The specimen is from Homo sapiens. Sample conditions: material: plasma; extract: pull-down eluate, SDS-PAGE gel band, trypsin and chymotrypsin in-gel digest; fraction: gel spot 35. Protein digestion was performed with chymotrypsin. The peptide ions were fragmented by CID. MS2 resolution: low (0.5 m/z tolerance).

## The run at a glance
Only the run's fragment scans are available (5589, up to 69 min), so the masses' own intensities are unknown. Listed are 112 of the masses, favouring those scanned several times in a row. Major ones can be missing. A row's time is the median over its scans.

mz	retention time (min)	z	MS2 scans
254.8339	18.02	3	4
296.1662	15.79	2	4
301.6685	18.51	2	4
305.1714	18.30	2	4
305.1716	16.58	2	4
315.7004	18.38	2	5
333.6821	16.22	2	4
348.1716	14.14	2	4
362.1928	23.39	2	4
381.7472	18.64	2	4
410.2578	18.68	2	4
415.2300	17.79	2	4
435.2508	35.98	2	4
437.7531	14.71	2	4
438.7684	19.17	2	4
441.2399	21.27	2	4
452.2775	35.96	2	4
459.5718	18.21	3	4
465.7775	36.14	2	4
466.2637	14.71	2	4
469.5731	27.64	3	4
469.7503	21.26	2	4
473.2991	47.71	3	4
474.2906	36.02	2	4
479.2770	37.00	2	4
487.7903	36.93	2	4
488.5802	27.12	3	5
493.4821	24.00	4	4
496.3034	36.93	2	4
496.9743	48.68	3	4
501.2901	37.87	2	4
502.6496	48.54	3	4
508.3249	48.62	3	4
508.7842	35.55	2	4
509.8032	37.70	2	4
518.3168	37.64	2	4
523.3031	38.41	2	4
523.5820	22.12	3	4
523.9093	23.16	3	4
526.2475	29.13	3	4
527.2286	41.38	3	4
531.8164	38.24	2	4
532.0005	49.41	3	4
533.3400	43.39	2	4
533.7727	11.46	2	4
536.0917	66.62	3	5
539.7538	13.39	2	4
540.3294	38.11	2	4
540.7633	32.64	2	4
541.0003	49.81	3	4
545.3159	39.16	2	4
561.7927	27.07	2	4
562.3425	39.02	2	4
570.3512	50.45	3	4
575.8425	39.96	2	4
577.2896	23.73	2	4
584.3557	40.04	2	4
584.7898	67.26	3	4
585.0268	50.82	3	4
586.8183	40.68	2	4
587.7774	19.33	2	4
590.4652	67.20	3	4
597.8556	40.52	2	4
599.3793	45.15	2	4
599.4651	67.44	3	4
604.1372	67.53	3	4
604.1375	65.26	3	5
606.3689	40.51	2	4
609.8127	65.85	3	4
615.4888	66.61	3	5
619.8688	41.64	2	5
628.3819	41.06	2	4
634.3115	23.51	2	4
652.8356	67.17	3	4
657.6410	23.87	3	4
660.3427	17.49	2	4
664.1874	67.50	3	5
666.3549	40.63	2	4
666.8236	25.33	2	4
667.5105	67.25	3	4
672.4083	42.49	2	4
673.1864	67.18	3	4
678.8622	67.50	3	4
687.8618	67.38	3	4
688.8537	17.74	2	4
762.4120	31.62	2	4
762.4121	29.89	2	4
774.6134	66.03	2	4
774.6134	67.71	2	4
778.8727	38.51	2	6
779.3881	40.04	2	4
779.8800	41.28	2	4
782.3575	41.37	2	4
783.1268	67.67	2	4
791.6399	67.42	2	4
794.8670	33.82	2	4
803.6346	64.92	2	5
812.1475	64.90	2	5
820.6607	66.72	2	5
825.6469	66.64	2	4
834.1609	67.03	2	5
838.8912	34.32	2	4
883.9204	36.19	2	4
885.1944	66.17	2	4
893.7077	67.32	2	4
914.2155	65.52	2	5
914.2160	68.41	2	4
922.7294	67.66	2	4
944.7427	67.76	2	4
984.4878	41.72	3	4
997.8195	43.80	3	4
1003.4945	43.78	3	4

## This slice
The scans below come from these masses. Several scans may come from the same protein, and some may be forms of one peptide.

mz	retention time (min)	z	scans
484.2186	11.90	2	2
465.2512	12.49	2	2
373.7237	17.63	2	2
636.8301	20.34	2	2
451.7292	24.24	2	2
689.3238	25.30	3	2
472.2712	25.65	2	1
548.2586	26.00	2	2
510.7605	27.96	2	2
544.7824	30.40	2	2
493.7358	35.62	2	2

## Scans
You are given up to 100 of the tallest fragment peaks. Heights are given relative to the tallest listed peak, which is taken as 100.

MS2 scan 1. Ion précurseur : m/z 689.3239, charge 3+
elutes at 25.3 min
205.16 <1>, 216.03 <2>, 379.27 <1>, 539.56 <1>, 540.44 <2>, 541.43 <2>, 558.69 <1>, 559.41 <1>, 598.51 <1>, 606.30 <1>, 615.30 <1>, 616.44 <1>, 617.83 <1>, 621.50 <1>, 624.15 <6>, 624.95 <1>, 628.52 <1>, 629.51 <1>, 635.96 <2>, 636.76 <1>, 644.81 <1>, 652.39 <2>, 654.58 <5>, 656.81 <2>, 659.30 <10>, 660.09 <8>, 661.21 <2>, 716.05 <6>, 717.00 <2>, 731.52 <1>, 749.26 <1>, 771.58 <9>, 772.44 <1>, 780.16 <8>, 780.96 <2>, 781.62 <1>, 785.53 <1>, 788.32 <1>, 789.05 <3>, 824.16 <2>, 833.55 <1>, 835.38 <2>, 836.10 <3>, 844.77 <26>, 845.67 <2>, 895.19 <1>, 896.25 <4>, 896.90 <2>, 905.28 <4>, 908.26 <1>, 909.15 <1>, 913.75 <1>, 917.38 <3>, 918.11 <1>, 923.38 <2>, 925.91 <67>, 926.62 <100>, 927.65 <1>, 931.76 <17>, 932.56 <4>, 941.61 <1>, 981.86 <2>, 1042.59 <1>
Annotation:
y15^2: 925.91
y14^2: 844.77
b16^2: 931.76
y11^2: 659.30
y13^2: 780.16
y12^2: 716.05
y10^2: 624.15
b15^2: 896.25
b2: 216.03
y14-H2O^2: 835.38
Best hit: SQYEQLAEQNRKDAEAW
Confidence: 0.99
From: Keratin, type I cytoskeletal 10 (KRT10, P13645) (or a close relative), a common contaminant

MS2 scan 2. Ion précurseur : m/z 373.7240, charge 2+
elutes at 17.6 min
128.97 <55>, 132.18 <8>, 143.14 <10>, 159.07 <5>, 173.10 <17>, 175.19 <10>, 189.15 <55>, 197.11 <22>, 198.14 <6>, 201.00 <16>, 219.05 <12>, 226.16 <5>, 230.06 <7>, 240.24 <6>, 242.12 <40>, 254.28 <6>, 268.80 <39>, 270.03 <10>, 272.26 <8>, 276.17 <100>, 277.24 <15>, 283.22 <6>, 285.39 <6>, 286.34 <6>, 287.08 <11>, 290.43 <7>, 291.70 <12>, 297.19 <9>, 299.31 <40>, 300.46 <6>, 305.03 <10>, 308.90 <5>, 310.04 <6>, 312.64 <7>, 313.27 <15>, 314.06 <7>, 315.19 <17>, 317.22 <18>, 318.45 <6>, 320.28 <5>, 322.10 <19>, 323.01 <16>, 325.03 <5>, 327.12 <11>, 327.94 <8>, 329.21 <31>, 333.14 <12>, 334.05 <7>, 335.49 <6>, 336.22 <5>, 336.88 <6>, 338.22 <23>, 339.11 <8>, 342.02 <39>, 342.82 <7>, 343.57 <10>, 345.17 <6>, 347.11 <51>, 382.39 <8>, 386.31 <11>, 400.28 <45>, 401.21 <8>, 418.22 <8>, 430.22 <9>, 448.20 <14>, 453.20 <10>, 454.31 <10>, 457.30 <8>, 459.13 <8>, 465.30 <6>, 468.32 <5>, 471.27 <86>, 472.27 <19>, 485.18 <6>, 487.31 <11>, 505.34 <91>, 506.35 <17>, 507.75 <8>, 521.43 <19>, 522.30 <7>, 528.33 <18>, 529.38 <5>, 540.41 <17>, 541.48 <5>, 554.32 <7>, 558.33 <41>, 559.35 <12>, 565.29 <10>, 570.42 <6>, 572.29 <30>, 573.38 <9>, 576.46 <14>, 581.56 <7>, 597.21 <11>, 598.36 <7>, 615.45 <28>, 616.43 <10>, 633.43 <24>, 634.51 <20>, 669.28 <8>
Annotation:
y6: 505.34
y4: 347.11
b4: 400.28
b2: 242.12
b3: 329.21
b7: 615.45
y7: 633.43
b6: 528.33
y6 13C: 506.35
y2: 219.05
b7 13C: 616.43
y1: 132.18
b4 13C: 401.21
b5: 457.30
y5: 418.22
b6 13C: 529.38
Best hit: LKSAGASI
Confidence: 0.90

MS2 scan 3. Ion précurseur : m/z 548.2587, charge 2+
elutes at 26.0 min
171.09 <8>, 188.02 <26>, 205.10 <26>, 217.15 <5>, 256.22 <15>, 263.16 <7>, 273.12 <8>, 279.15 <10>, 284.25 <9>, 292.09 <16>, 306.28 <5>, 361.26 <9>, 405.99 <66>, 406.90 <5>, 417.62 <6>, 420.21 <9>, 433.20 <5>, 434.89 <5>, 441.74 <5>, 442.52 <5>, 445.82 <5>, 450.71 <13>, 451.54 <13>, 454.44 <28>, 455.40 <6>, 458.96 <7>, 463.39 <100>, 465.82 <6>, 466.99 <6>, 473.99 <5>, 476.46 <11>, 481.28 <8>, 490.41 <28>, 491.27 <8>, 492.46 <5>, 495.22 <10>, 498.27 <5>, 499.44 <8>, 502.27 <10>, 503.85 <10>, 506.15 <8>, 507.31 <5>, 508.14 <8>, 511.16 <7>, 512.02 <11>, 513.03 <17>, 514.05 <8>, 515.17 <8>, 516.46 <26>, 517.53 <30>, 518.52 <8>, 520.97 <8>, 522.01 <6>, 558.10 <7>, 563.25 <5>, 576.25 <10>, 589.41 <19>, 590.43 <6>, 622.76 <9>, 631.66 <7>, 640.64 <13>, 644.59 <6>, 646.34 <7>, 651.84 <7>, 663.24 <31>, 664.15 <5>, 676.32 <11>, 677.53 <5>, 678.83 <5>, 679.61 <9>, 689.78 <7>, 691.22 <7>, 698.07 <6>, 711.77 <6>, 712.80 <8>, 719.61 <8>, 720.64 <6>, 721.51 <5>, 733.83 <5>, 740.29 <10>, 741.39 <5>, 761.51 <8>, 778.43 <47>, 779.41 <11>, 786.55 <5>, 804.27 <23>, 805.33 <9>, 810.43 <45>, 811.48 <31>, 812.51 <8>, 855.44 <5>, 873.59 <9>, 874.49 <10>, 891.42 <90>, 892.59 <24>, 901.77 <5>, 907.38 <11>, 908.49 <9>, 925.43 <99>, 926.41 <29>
Annotation:
y7^2: 463.39
y7: 925.43
b8: 891.42
y6: 778.43
y5: 663.24
y7 13C: 926.41
y1: 205.10
b8 13C: 892.59
y2: 292.09
y7-H2O: 907.38
y6 13C: 779.41
b6: 676.32
b8-NH3: 874.49
y3: 420.21
b2: 171.09
y5-NH3: 646.34
b4: 433.20
y5 13C: 664.15
Best hit: AVFDENKSW
Confidence: 0.99
From: Coagulation factor V (F5, P12259)

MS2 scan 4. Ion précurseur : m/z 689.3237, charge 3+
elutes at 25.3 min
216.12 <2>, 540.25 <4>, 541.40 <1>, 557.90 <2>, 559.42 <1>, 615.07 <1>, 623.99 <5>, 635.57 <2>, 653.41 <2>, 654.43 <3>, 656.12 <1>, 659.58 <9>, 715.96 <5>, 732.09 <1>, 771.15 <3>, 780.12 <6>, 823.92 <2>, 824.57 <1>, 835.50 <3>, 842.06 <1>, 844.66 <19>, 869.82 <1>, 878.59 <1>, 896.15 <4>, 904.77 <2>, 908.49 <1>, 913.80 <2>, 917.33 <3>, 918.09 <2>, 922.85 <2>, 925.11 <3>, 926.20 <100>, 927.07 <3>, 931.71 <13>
The same precursor as scan 1 and at about the same time. Recurring here: scan 1's b15^2, b16^2, y10^2, y11^2, y12^2, y13^2, y14^2 and y15^2.
Annotation:
y15^2: 926.20
y14^2: 844.66
b16^2: 931.71
y11^2: 659.58
y13^2: 780.12
y12^2: 715.96
y10^2: 623.99
b15^2: 896.15
y14-H2O^2: 835.50
Best hit: SQYEQLAEQNRKDAEAW
Confidence: 0.99
From: Keratin, type I cytoskeletal 10 (KRT10, P13645) (or a close relative), a common contaminant

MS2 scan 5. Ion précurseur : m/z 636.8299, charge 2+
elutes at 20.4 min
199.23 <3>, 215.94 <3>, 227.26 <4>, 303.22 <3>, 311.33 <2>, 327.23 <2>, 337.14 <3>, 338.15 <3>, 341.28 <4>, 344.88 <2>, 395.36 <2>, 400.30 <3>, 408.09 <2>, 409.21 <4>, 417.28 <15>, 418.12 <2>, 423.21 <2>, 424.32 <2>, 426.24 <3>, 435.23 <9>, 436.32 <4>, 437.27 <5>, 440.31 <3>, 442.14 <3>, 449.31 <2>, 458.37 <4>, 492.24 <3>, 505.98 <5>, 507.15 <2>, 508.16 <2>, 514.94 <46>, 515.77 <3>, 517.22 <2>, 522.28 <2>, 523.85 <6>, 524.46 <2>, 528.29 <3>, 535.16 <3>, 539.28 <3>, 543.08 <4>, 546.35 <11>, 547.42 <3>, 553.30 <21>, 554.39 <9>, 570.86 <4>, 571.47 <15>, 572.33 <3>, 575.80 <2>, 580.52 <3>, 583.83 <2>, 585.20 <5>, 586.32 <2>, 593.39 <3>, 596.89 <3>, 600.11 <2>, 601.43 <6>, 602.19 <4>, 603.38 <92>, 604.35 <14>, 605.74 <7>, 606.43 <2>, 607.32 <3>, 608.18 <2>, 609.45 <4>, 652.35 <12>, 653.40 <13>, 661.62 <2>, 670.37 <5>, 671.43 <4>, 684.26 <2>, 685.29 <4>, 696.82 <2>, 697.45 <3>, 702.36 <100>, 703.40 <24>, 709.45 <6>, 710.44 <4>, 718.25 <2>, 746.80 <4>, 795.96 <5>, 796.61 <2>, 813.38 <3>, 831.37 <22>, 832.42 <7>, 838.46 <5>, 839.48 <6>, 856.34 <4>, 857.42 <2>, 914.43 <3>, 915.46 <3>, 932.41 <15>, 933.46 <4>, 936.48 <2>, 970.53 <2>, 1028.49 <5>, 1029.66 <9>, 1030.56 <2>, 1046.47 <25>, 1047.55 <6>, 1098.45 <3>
Annotation:
y6: 702.36
y5: 603.38
y9-H2O^2: 514.94
y9: 1046.47
y6 13C: 703.40
y7: 831.37
b5-H2O: 553.30
y3: 417.28
y8: 932.41
b5: 571.47
y5 13C: 604.35
b6-NH3: 653.40
b6-H2O: 652.35
y4: 546.35
y7 13C: 832.42
b8-NH3: 839.48
y9 13C: 1047.55
b7-H2O: 709.45
b6: 670.37
b8-H2O: 838.46
y9-H2O: 1028.49
b8: 856.34
y8 13C: 933.46
b2: 227.26
b3: 341.28
b5 13C: 572.33
y2: 303.22
a2: 199.23
y8-NH3: 915.46
y8-H2O: 914.43
b10: 1098.45
y4-H2O: 528.29
y7-H2O: 813.38
y4 13C: 547.42
y3 13C: 418.12
b8 13C: 857.42
b9: 970.53
Best hit: LLNTEVGENQR
Confidence: 0.99
From: Coagulation factor V (F5, P12259)

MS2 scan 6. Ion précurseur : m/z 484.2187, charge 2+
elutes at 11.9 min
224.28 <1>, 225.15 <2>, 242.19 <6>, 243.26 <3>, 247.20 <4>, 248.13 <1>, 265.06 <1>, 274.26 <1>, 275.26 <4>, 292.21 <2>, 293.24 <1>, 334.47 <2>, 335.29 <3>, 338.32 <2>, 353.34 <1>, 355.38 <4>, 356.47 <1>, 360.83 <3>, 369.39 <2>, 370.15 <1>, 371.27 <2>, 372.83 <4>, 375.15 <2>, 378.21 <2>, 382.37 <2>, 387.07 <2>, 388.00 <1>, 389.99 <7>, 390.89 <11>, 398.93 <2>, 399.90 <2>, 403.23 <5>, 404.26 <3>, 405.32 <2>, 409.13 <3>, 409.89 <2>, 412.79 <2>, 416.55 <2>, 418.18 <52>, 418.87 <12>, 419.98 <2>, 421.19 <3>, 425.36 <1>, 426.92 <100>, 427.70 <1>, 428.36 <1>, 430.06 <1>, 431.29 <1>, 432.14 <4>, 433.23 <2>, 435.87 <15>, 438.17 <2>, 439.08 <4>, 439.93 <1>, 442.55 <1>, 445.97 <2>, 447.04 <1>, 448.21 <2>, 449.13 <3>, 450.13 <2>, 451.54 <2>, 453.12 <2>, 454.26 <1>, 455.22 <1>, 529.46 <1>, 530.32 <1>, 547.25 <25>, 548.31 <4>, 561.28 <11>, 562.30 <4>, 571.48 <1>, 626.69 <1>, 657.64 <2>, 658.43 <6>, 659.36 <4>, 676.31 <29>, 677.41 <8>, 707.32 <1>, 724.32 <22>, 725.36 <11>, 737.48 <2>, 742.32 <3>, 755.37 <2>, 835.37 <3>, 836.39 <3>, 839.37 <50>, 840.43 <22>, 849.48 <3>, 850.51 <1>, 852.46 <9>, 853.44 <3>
Annotation:
b6^2: 426.92
y6: 839.37
y5: 676.31
y4: 547.25
y6 13C: 840.43
b6: 852.46
y5 13C: 677.41
y5-H2O: 658.43
b3-H2O: 403.23
b2-NH3: 275.26
y4 13C: 548.31
b6-NH3: 835.37
b3: 421.19
b6 13C: 853.44
b2: 292.21
Best hit: KYEC[Carbamidomethyl]RDP
Confidence: 0.99
From: Thrombospondin-1 (THBS1, P07996)

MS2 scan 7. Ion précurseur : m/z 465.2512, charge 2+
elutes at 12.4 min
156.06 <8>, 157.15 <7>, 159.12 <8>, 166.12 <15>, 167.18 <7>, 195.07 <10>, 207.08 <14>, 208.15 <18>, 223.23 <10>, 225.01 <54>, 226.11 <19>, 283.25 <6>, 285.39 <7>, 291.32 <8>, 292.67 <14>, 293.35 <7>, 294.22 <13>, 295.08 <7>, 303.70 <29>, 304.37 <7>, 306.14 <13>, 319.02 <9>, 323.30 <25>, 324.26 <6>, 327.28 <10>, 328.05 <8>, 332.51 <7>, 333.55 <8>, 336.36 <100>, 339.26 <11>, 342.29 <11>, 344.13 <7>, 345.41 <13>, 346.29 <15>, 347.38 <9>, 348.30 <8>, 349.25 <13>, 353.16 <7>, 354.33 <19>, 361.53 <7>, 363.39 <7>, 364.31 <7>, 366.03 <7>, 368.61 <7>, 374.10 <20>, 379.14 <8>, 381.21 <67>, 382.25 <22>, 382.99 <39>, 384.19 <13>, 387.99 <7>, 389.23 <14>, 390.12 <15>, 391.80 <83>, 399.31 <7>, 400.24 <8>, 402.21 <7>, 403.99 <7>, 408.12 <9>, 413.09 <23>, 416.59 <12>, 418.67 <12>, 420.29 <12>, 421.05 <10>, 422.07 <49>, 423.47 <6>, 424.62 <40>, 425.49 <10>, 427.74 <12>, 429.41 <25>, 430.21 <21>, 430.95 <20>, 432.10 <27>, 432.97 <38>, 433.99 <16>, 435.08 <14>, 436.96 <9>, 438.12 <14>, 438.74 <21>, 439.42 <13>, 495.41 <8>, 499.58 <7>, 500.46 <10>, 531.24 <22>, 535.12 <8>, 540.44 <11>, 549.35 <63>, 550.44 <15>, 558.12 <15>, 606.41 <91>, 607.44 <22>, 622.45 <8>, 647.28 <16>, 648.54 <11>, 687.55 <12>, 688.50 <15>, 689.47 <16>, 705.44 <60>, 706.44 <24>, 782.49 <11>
Annotation:
b5: 606.41
b3: 381.21
y5: 549.35
y6: 705.44
b2: 225.01
y7^2: 422.07
b7^2: 382.99
y6 13C: 706.44
b5 13C: 607.44
b3 13C: 382.25
y1: 166.12
y5 13C: 550.44
b2-H2O: 207.08
y3-H2O: 306.14
y2: 223.23
Best hit: SHRPKTGF
Confidence: 0.99
From: Thrombospondin-1 (THBS1, P07996)

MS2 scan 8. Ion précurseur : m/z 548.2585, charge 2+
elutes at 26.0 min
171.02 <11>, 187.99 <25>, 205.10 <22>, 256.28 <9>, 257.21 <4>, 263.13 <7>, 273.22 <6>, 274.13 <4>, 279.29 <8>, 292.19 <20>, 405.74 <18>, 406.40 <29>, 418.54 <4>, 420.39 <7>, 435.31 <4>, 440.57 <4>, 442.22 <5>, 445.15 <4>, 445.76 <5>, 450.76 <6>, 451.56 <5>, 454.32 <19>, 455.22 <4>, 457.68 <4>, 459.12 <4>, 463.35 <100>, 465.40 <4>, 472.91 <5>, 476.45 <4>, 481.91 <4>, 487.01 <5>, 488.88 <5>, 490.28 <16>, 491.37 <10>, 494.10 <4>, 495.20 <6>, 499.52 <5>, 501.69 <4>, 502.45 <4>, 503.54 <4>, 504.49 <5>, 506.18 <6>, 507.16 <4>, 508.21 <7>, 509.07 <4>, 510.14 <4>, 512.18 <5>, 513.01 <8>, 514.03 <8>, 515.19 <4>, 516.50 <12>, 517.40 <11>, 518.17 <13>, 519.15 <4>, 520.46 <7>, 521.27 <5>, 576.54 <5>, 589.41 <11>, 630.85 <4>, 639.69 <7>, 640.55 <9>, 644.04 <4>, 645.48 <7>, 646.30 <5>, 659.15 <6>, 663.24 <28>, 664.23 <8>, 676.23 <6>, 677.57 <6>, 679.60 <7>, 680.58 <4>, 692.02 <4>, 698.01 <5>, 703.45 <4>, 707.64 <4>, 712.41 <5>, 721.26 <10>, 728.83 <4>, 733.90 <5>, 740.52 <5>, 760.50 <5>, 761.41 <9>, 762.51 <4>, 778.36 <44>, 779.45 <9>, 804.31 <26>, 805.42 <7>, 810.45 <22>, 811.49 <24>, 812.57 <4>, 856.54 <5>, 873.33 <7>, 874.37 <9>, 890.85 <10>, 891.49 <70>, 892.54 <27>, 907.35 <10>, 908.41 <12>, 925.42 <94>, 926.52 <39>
Same precursor as scan 3 and at about the same time. Shared peaks include scan 3's b6, b8, y1, y2, y5, y6, y7 and y7^2.
Annotation:
y7^2: 463.35
y7: 925.42
b8: 891.49
y6: 778.36
y7 13C: 926.52
y5: 663.24
b8 13C: 892.54
b7: 804.31
y1: 205.10
y2: 292.19
y7-NH3: 908.41
b2: 171.02
y7-H2O: 907.35
y6 13C: 779.45
b8-NH3: 874.37
y6-NH3: 761.41
y8^2: 513.01
y5 13C: 664.23
b7 13C: 805.42
b8-H2O: 873.33
b6: 676.23
y6-NH3 13C: 762.51
Best hit: AVFDENKSW
Confidence: 0.99
From: Coagulation factor V (F5, P12259)

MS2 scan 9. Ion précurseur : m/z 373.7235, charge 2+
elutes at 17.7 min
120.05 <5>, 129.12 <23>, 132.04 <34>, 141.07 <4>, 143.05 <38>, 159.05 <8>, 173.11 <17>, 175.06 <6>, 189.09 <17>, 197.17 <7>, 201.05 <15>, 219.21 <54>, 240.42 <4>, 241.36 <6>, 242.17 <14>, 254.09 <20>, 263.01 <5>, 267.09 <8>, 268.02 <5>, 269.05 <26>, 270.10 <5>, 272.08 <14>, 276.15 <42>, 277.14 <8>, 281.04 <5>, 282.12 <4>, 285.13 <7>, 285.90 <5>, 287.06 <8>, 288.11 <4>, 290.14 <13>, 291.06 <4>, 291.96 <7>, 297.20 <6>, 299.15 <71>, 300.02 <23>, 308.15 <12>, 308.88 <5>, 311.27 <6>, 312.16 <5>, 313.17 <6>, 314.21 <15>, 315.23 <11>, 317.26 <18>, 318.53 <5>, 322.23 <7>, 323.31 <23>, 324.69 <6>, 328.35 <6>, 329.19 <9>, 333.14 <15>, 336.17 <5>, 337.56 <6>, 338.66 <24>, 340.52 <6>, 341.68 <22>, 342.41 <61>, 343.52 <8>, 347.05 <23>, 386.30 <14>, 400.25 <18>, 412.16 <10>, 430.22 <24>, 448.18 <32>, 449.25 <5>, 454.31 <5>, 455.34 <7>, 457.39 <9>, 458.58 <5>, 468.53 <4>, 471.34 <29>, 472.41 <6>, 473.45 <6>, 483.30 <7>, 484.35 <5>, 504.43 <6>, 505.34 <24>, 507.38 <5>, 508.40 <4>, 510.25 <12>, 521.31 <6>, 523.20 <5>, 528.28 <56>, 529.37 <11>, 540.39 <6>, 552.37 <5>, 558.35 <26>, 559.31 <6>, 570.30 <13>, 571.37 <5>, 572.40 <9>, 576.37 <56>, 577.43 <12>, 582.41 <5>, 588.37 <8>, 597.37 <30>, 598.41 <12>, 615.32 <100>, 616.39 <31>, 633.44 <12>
Same precursor as scan 2 and at about the same time. Recurring here: that scan's b4, b6, b7, y1, y2, y4, y6 and y7.
Annotation:
b7: 615.32
b6: 528.28
y2: 219.21
y1: 132.04
b7 13C: 616.39
y6: 505.34
y4: 347.05
b4: 400.25
y7^2: 317.26
y2-H2O: 201.05
b2: 242.17
y3: 290.14
b6-H2O: 510.25
y7: 633.44
b6 13C: 529.37
b3: 329.19
b3-H2O: 311.27
Best hit: LKSAGASI
Confidence: 0.85

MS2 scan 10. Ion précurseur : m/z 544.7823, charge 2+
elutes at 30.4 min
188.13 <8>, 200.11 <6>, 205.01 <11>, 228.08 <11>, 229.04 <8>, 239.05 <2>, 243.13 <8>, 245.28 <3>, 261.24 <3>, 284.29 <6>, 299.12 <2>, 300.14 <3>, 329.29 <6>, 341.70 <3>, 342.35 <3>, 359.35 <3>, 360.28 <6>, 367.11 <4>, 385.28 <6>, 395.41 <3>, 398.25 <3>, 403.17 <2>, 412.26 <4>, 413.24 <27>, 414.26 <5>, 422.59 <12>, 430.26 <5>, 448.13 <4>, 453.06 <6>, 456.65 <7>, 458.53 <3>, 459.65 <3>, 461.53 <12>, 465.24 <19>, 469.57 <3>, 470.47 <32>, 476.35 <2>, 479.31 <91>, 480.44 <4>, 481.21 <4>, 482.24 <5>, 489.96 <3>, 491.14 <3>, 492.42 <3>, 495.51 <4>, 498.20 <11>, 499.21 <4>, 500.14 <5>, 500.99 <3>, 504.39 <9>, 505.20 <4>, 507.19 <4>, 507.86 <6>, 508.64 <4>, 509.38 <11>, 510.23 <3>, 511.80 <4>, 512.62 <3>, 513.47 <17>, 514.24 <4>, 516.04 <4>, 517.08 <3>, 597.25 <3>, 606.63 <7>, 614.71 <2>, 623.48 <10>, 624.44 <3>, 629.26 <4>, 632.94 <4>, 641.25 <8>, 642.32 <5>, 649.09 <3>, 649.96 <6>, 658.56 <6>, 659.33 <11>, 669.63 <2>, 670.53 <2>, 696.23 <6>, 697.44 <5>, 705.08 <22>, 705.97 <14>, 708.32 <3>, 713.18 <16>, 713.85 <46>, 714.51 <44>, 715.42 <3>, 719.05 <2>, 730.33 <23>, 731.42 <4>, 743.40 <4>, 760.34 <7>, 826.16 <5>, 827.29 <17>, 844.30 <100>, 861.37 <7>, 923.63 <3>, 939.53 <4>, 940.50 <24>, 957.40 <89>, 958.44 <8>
Annotation:
b8: 844.30
b9: 957.40
y4-NH3 or b4-NH3: 413.24
b9-NH3: 940.50
b7: 730.33
b8-NH3: 827.29
y6: 659.33
b2: 228.08
b9 13C: 958.44
y7: 760.34
y8: 861.37
a2: 200.11
b9-H2O: 939.53
b7 13C: 731.42
Best hit: NLTTDNANIL
Confidence: 0.99
From: Keratin, type I cytoskeletal 10 (KRT10, P13645) (or a close relative), a common contaminant

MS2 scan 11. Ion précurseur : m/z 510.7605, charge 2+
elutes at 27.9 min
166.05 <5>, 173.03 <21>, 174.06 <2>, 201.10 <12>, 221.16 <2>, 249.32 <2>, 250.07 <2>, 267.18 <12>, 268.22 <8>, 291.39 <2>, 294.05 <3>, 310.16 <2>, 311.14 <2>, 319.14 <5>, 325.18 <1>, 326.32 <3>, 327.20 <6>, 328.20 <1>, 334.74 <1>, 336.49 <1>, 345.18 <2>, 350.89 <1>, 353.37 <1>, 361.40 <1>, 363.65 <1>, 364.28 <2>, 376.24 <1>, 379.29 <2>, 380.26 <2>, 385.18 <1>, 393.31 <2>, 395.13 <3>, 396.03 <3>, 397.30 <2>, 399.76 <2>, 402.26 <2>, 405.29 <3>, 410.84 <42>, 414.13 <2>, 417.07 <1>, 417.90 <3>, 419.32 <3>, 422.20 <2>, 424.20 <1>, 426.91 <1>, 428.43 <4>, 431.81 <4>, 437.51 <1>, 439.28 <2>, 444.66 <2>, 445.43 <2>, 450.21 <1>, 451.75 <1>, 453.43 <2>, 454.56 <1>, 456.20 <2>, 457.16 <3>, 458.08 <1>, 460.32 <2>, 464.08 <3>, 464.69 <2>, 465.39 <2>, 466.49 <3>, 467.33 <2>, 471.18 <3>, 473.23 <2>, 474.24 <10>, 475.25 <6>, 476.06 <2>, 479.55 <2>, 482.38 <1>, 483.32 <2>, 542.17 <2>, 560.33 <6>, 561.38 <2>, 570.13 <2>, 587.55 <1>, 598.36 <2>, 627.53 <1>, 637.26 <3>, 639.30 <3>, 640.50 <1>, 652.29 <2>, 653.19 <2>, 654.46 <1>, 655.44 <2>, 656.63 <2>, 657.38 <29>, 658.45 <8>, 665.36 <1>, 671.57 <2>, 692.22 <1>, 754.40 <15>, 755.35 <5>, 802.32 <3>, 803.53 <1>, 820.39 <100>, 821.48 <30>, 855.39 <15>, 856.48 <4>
Annotation:
y7: 820.39
y7^2: 410.84
y7 13C: 821.48
y6: 657.38
a2: 173.03
b8: 855.39
b7: 754.40
b2: 201.10
y2: 267.18
y6 13C: 658.45
y5: 560.33
y1: 166.05
b7 13C: 755.35
b8 13C: 856.48
y6-H2O: 639.30
y4-H2O: 405.29
y7-H2O: 802.32
b6-H2O: 637.26
b6: 655.44
b3: 364.28
b5: 598.36
y5 13C: 561.38
y6-H2O 13C: 640.50
Best hit: SIYPHGVTF
Confidence: 0.99
From: Coagulation factor V (F5, P12259)

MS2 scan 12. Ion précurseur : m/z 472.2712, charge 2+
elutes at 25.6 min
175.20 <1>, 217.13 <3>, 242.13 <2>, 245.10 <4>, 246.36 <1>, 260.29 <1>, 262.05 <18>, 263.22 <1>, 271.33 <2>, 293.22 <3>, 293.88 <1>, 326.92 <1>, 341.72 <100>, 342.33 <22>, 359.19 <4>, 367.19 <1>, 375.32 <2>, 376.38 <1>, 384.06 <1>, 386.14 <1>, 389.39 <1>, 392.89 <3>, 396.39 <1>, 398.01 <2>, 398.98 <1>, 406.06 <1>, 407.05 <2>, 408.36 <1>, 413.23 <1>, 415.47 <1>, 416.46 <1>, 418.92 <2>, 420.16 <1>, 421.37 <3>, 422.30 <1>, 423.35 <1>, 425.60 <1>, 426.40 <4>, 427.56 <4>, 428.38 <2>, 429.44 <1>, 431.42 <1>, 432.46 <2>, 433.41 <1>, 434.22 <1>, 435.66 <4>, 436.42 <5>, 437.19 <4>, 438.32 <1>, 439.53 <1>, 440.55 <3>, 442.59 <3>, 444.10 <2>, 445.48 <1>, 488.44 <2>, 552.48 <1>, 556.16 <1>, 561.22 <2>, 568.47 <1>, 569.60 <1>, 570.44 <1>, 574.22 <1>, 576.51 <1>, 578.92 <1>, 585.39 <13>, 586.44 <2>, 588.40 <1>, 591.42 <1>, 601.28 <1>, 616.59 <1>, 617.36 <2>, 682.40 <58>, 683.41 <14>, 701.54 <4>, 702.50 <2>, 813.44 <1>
Annotation:
y6^2: 341.72
y6: 682.40
b2 or y2: 262.05
y6 13C: 683.41
y5: 585.39
b3: 359.19
y5^2: 293.22
y3: 375.32
y5 13C: 586.44
Best hit: FNPPIISR
Confidence: 0.99
From: Coagulation factor V (F5, P12259)

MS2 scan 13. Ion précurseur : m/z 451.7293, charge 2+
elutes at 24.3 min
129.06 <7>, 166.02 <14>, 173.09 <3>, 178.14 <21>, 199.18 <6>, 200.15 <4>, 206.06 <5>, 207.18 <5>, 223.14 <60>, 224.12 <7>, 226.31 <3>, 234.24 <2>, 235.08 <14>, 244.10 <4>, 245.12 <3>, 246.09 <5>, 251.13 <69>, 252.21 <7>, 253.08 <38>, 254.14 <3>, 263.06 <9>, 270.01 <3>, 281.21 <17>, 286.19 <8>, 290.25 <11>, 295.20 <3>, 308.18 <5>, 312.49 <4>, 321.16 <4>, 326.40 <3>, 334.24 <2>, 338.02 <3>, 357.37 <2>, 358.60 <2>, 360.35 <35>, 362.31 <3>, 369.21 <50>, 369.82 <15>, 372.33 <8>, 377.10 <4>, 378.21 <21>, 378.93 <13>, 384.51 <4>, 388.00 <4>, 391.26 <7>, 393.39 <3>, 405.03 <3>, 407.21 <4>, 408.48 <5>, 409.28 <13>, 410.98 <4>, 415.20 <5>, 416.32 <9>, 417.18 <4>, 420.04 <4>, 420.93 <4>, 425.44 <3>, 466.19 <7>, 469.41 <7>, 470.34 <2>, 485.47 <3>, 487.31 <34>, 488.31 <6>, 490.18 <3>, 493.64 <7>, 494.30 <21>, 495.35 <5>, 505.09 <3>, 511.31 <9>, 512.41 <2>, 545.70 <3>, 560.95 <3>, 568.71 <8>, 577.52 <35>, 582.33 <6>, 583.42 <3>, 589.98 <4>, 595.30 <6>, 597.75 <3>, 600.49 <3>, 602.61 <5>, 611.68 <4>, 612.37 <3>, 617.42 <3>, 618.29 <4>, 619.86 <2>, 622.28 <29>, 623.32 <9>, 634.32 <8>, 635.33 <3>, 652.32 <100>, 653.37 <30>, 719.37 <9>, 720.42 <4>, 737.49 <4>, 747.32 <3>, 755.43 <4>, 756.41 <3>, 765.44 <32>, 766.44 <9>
Annotation:
y5: 652.32
b2: 251.13
a2: 223.14
b6^2: 369.21
y6: 765.44
y5 13C: 653.37
b5: 622.28
b4: 494.30
y2: 281.21
y1: 166.02
y3: 409.28
b3-H2O: 290.25
y6 13C: 766.44
y2-H2O: 263.06
b5 13C: 623.32
b6-H2O: 719.37
y5-H2O: 634.32
y3-H2O: 391.26
y4: 595.30
b3: 308.18
b4 13C: 495.35
b6: 737.49
Best hit: HIGWKDF
Confidence: 0.99
From: Thrombospondin-1 (THBS1, P07996)

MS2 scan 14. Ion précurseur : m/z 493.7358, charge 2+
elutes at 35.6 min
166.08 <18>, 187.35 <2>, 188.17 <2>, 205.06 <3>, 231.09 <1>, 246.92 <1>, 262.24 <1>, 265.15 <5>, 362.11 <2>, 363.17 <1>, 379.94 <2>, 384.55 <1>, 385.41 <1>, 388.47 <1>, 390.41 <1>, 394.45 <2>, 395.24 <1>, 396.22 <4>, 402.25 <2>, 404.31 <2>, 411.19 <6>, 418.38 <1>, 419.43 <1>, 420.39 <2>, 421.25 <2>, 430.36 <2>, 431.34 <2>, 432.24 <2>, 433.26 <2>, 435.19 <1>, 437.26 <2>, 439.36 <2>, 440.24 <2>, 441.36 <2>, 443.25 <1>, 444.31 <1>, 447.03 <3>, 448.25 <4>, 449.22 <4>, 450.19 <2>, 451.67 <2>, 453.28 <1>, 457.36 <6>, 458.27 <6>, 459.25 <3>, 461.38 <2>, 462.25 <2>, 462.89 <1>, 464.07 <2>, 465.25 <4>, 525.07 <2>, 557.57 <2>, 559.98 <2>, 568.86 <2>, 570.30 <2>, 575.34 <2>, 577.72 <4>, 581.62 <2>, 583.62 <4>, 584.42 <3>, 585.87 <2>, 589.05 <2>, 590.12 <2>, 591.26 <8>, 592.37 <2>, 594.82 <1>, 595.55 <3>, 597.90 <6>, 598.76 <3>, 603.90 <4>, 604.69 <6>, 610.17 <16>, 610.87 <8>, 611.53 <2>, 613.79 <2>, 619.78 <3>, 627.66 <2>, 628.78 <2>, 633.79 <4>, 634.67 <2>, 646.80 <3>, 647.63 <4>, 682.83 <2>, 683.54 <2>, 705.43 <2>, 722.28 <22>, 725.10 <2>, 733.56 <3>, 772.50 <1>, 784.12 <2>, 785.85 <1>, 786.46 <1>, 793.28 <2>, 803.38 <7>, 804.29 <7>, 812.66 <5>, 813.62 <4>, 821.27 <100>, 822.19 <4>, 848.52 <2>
Annotation:
b7: 821.27
b6: 722.28
y1: 166.08
b5: 591.26
b7-H2O: 803.38
y2: 265.15
b7 13C: 822.19
y3: 396.22
b4: 462.25
b5 13C: 592.37
Best hit: VFSQEMVF
Confidence: 0.99
From: Thrombospondin-1 (THBS1, P07996)

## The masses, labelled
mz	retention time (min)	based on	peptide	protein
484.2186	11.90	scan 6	KYEC[Carbamidomethyl]RDP	THBS1
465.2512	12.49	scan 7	SHRPKTGF	THBS1
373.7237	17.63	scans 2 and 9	LKSAGASI	-
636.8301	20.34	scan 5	LLNTEVGENQR	F5
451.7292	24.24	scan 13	HIGWKDF	THBS1
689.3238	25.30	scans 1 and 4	SQYEQLAEQNRKDAEAW	KRT10 (or a close relative), a contaminant
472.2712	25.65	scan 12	FNPPIISR	F5
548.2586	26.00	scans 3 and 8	AVFDENKSW	F5
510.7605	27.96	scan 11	SIYPHGVTF	F5
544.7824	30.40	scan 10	NLTTDNANIL	KRT10 (or a close relative), a contaminant
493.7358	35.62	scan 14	VFSQEMVF	THBS1

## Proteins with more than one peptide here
- Scans 1, 4 and 10: 2 peptides of Keratin, type I cytoskeletal 10 (KRT10, P13645), a common contaminant. These scans cover residues 212-221 and 323-339 of its 584 residues.
- Scans 3, 5, 8, 11 and 12: 4 peptides of Coagulation factor V (F5, P12259). These scans cover residues 444-452, 549-557, 1883-1893 and 2192-2199 of its 2224 residues.
- Scans 6, 7, 13 and 14: 4 peptides of Thrombospondin-1 (THBS1, P07996). These scans cover residues 1099-1105, 1113-1120, 1152-1159 and 1164-1170 of its 1170 residues.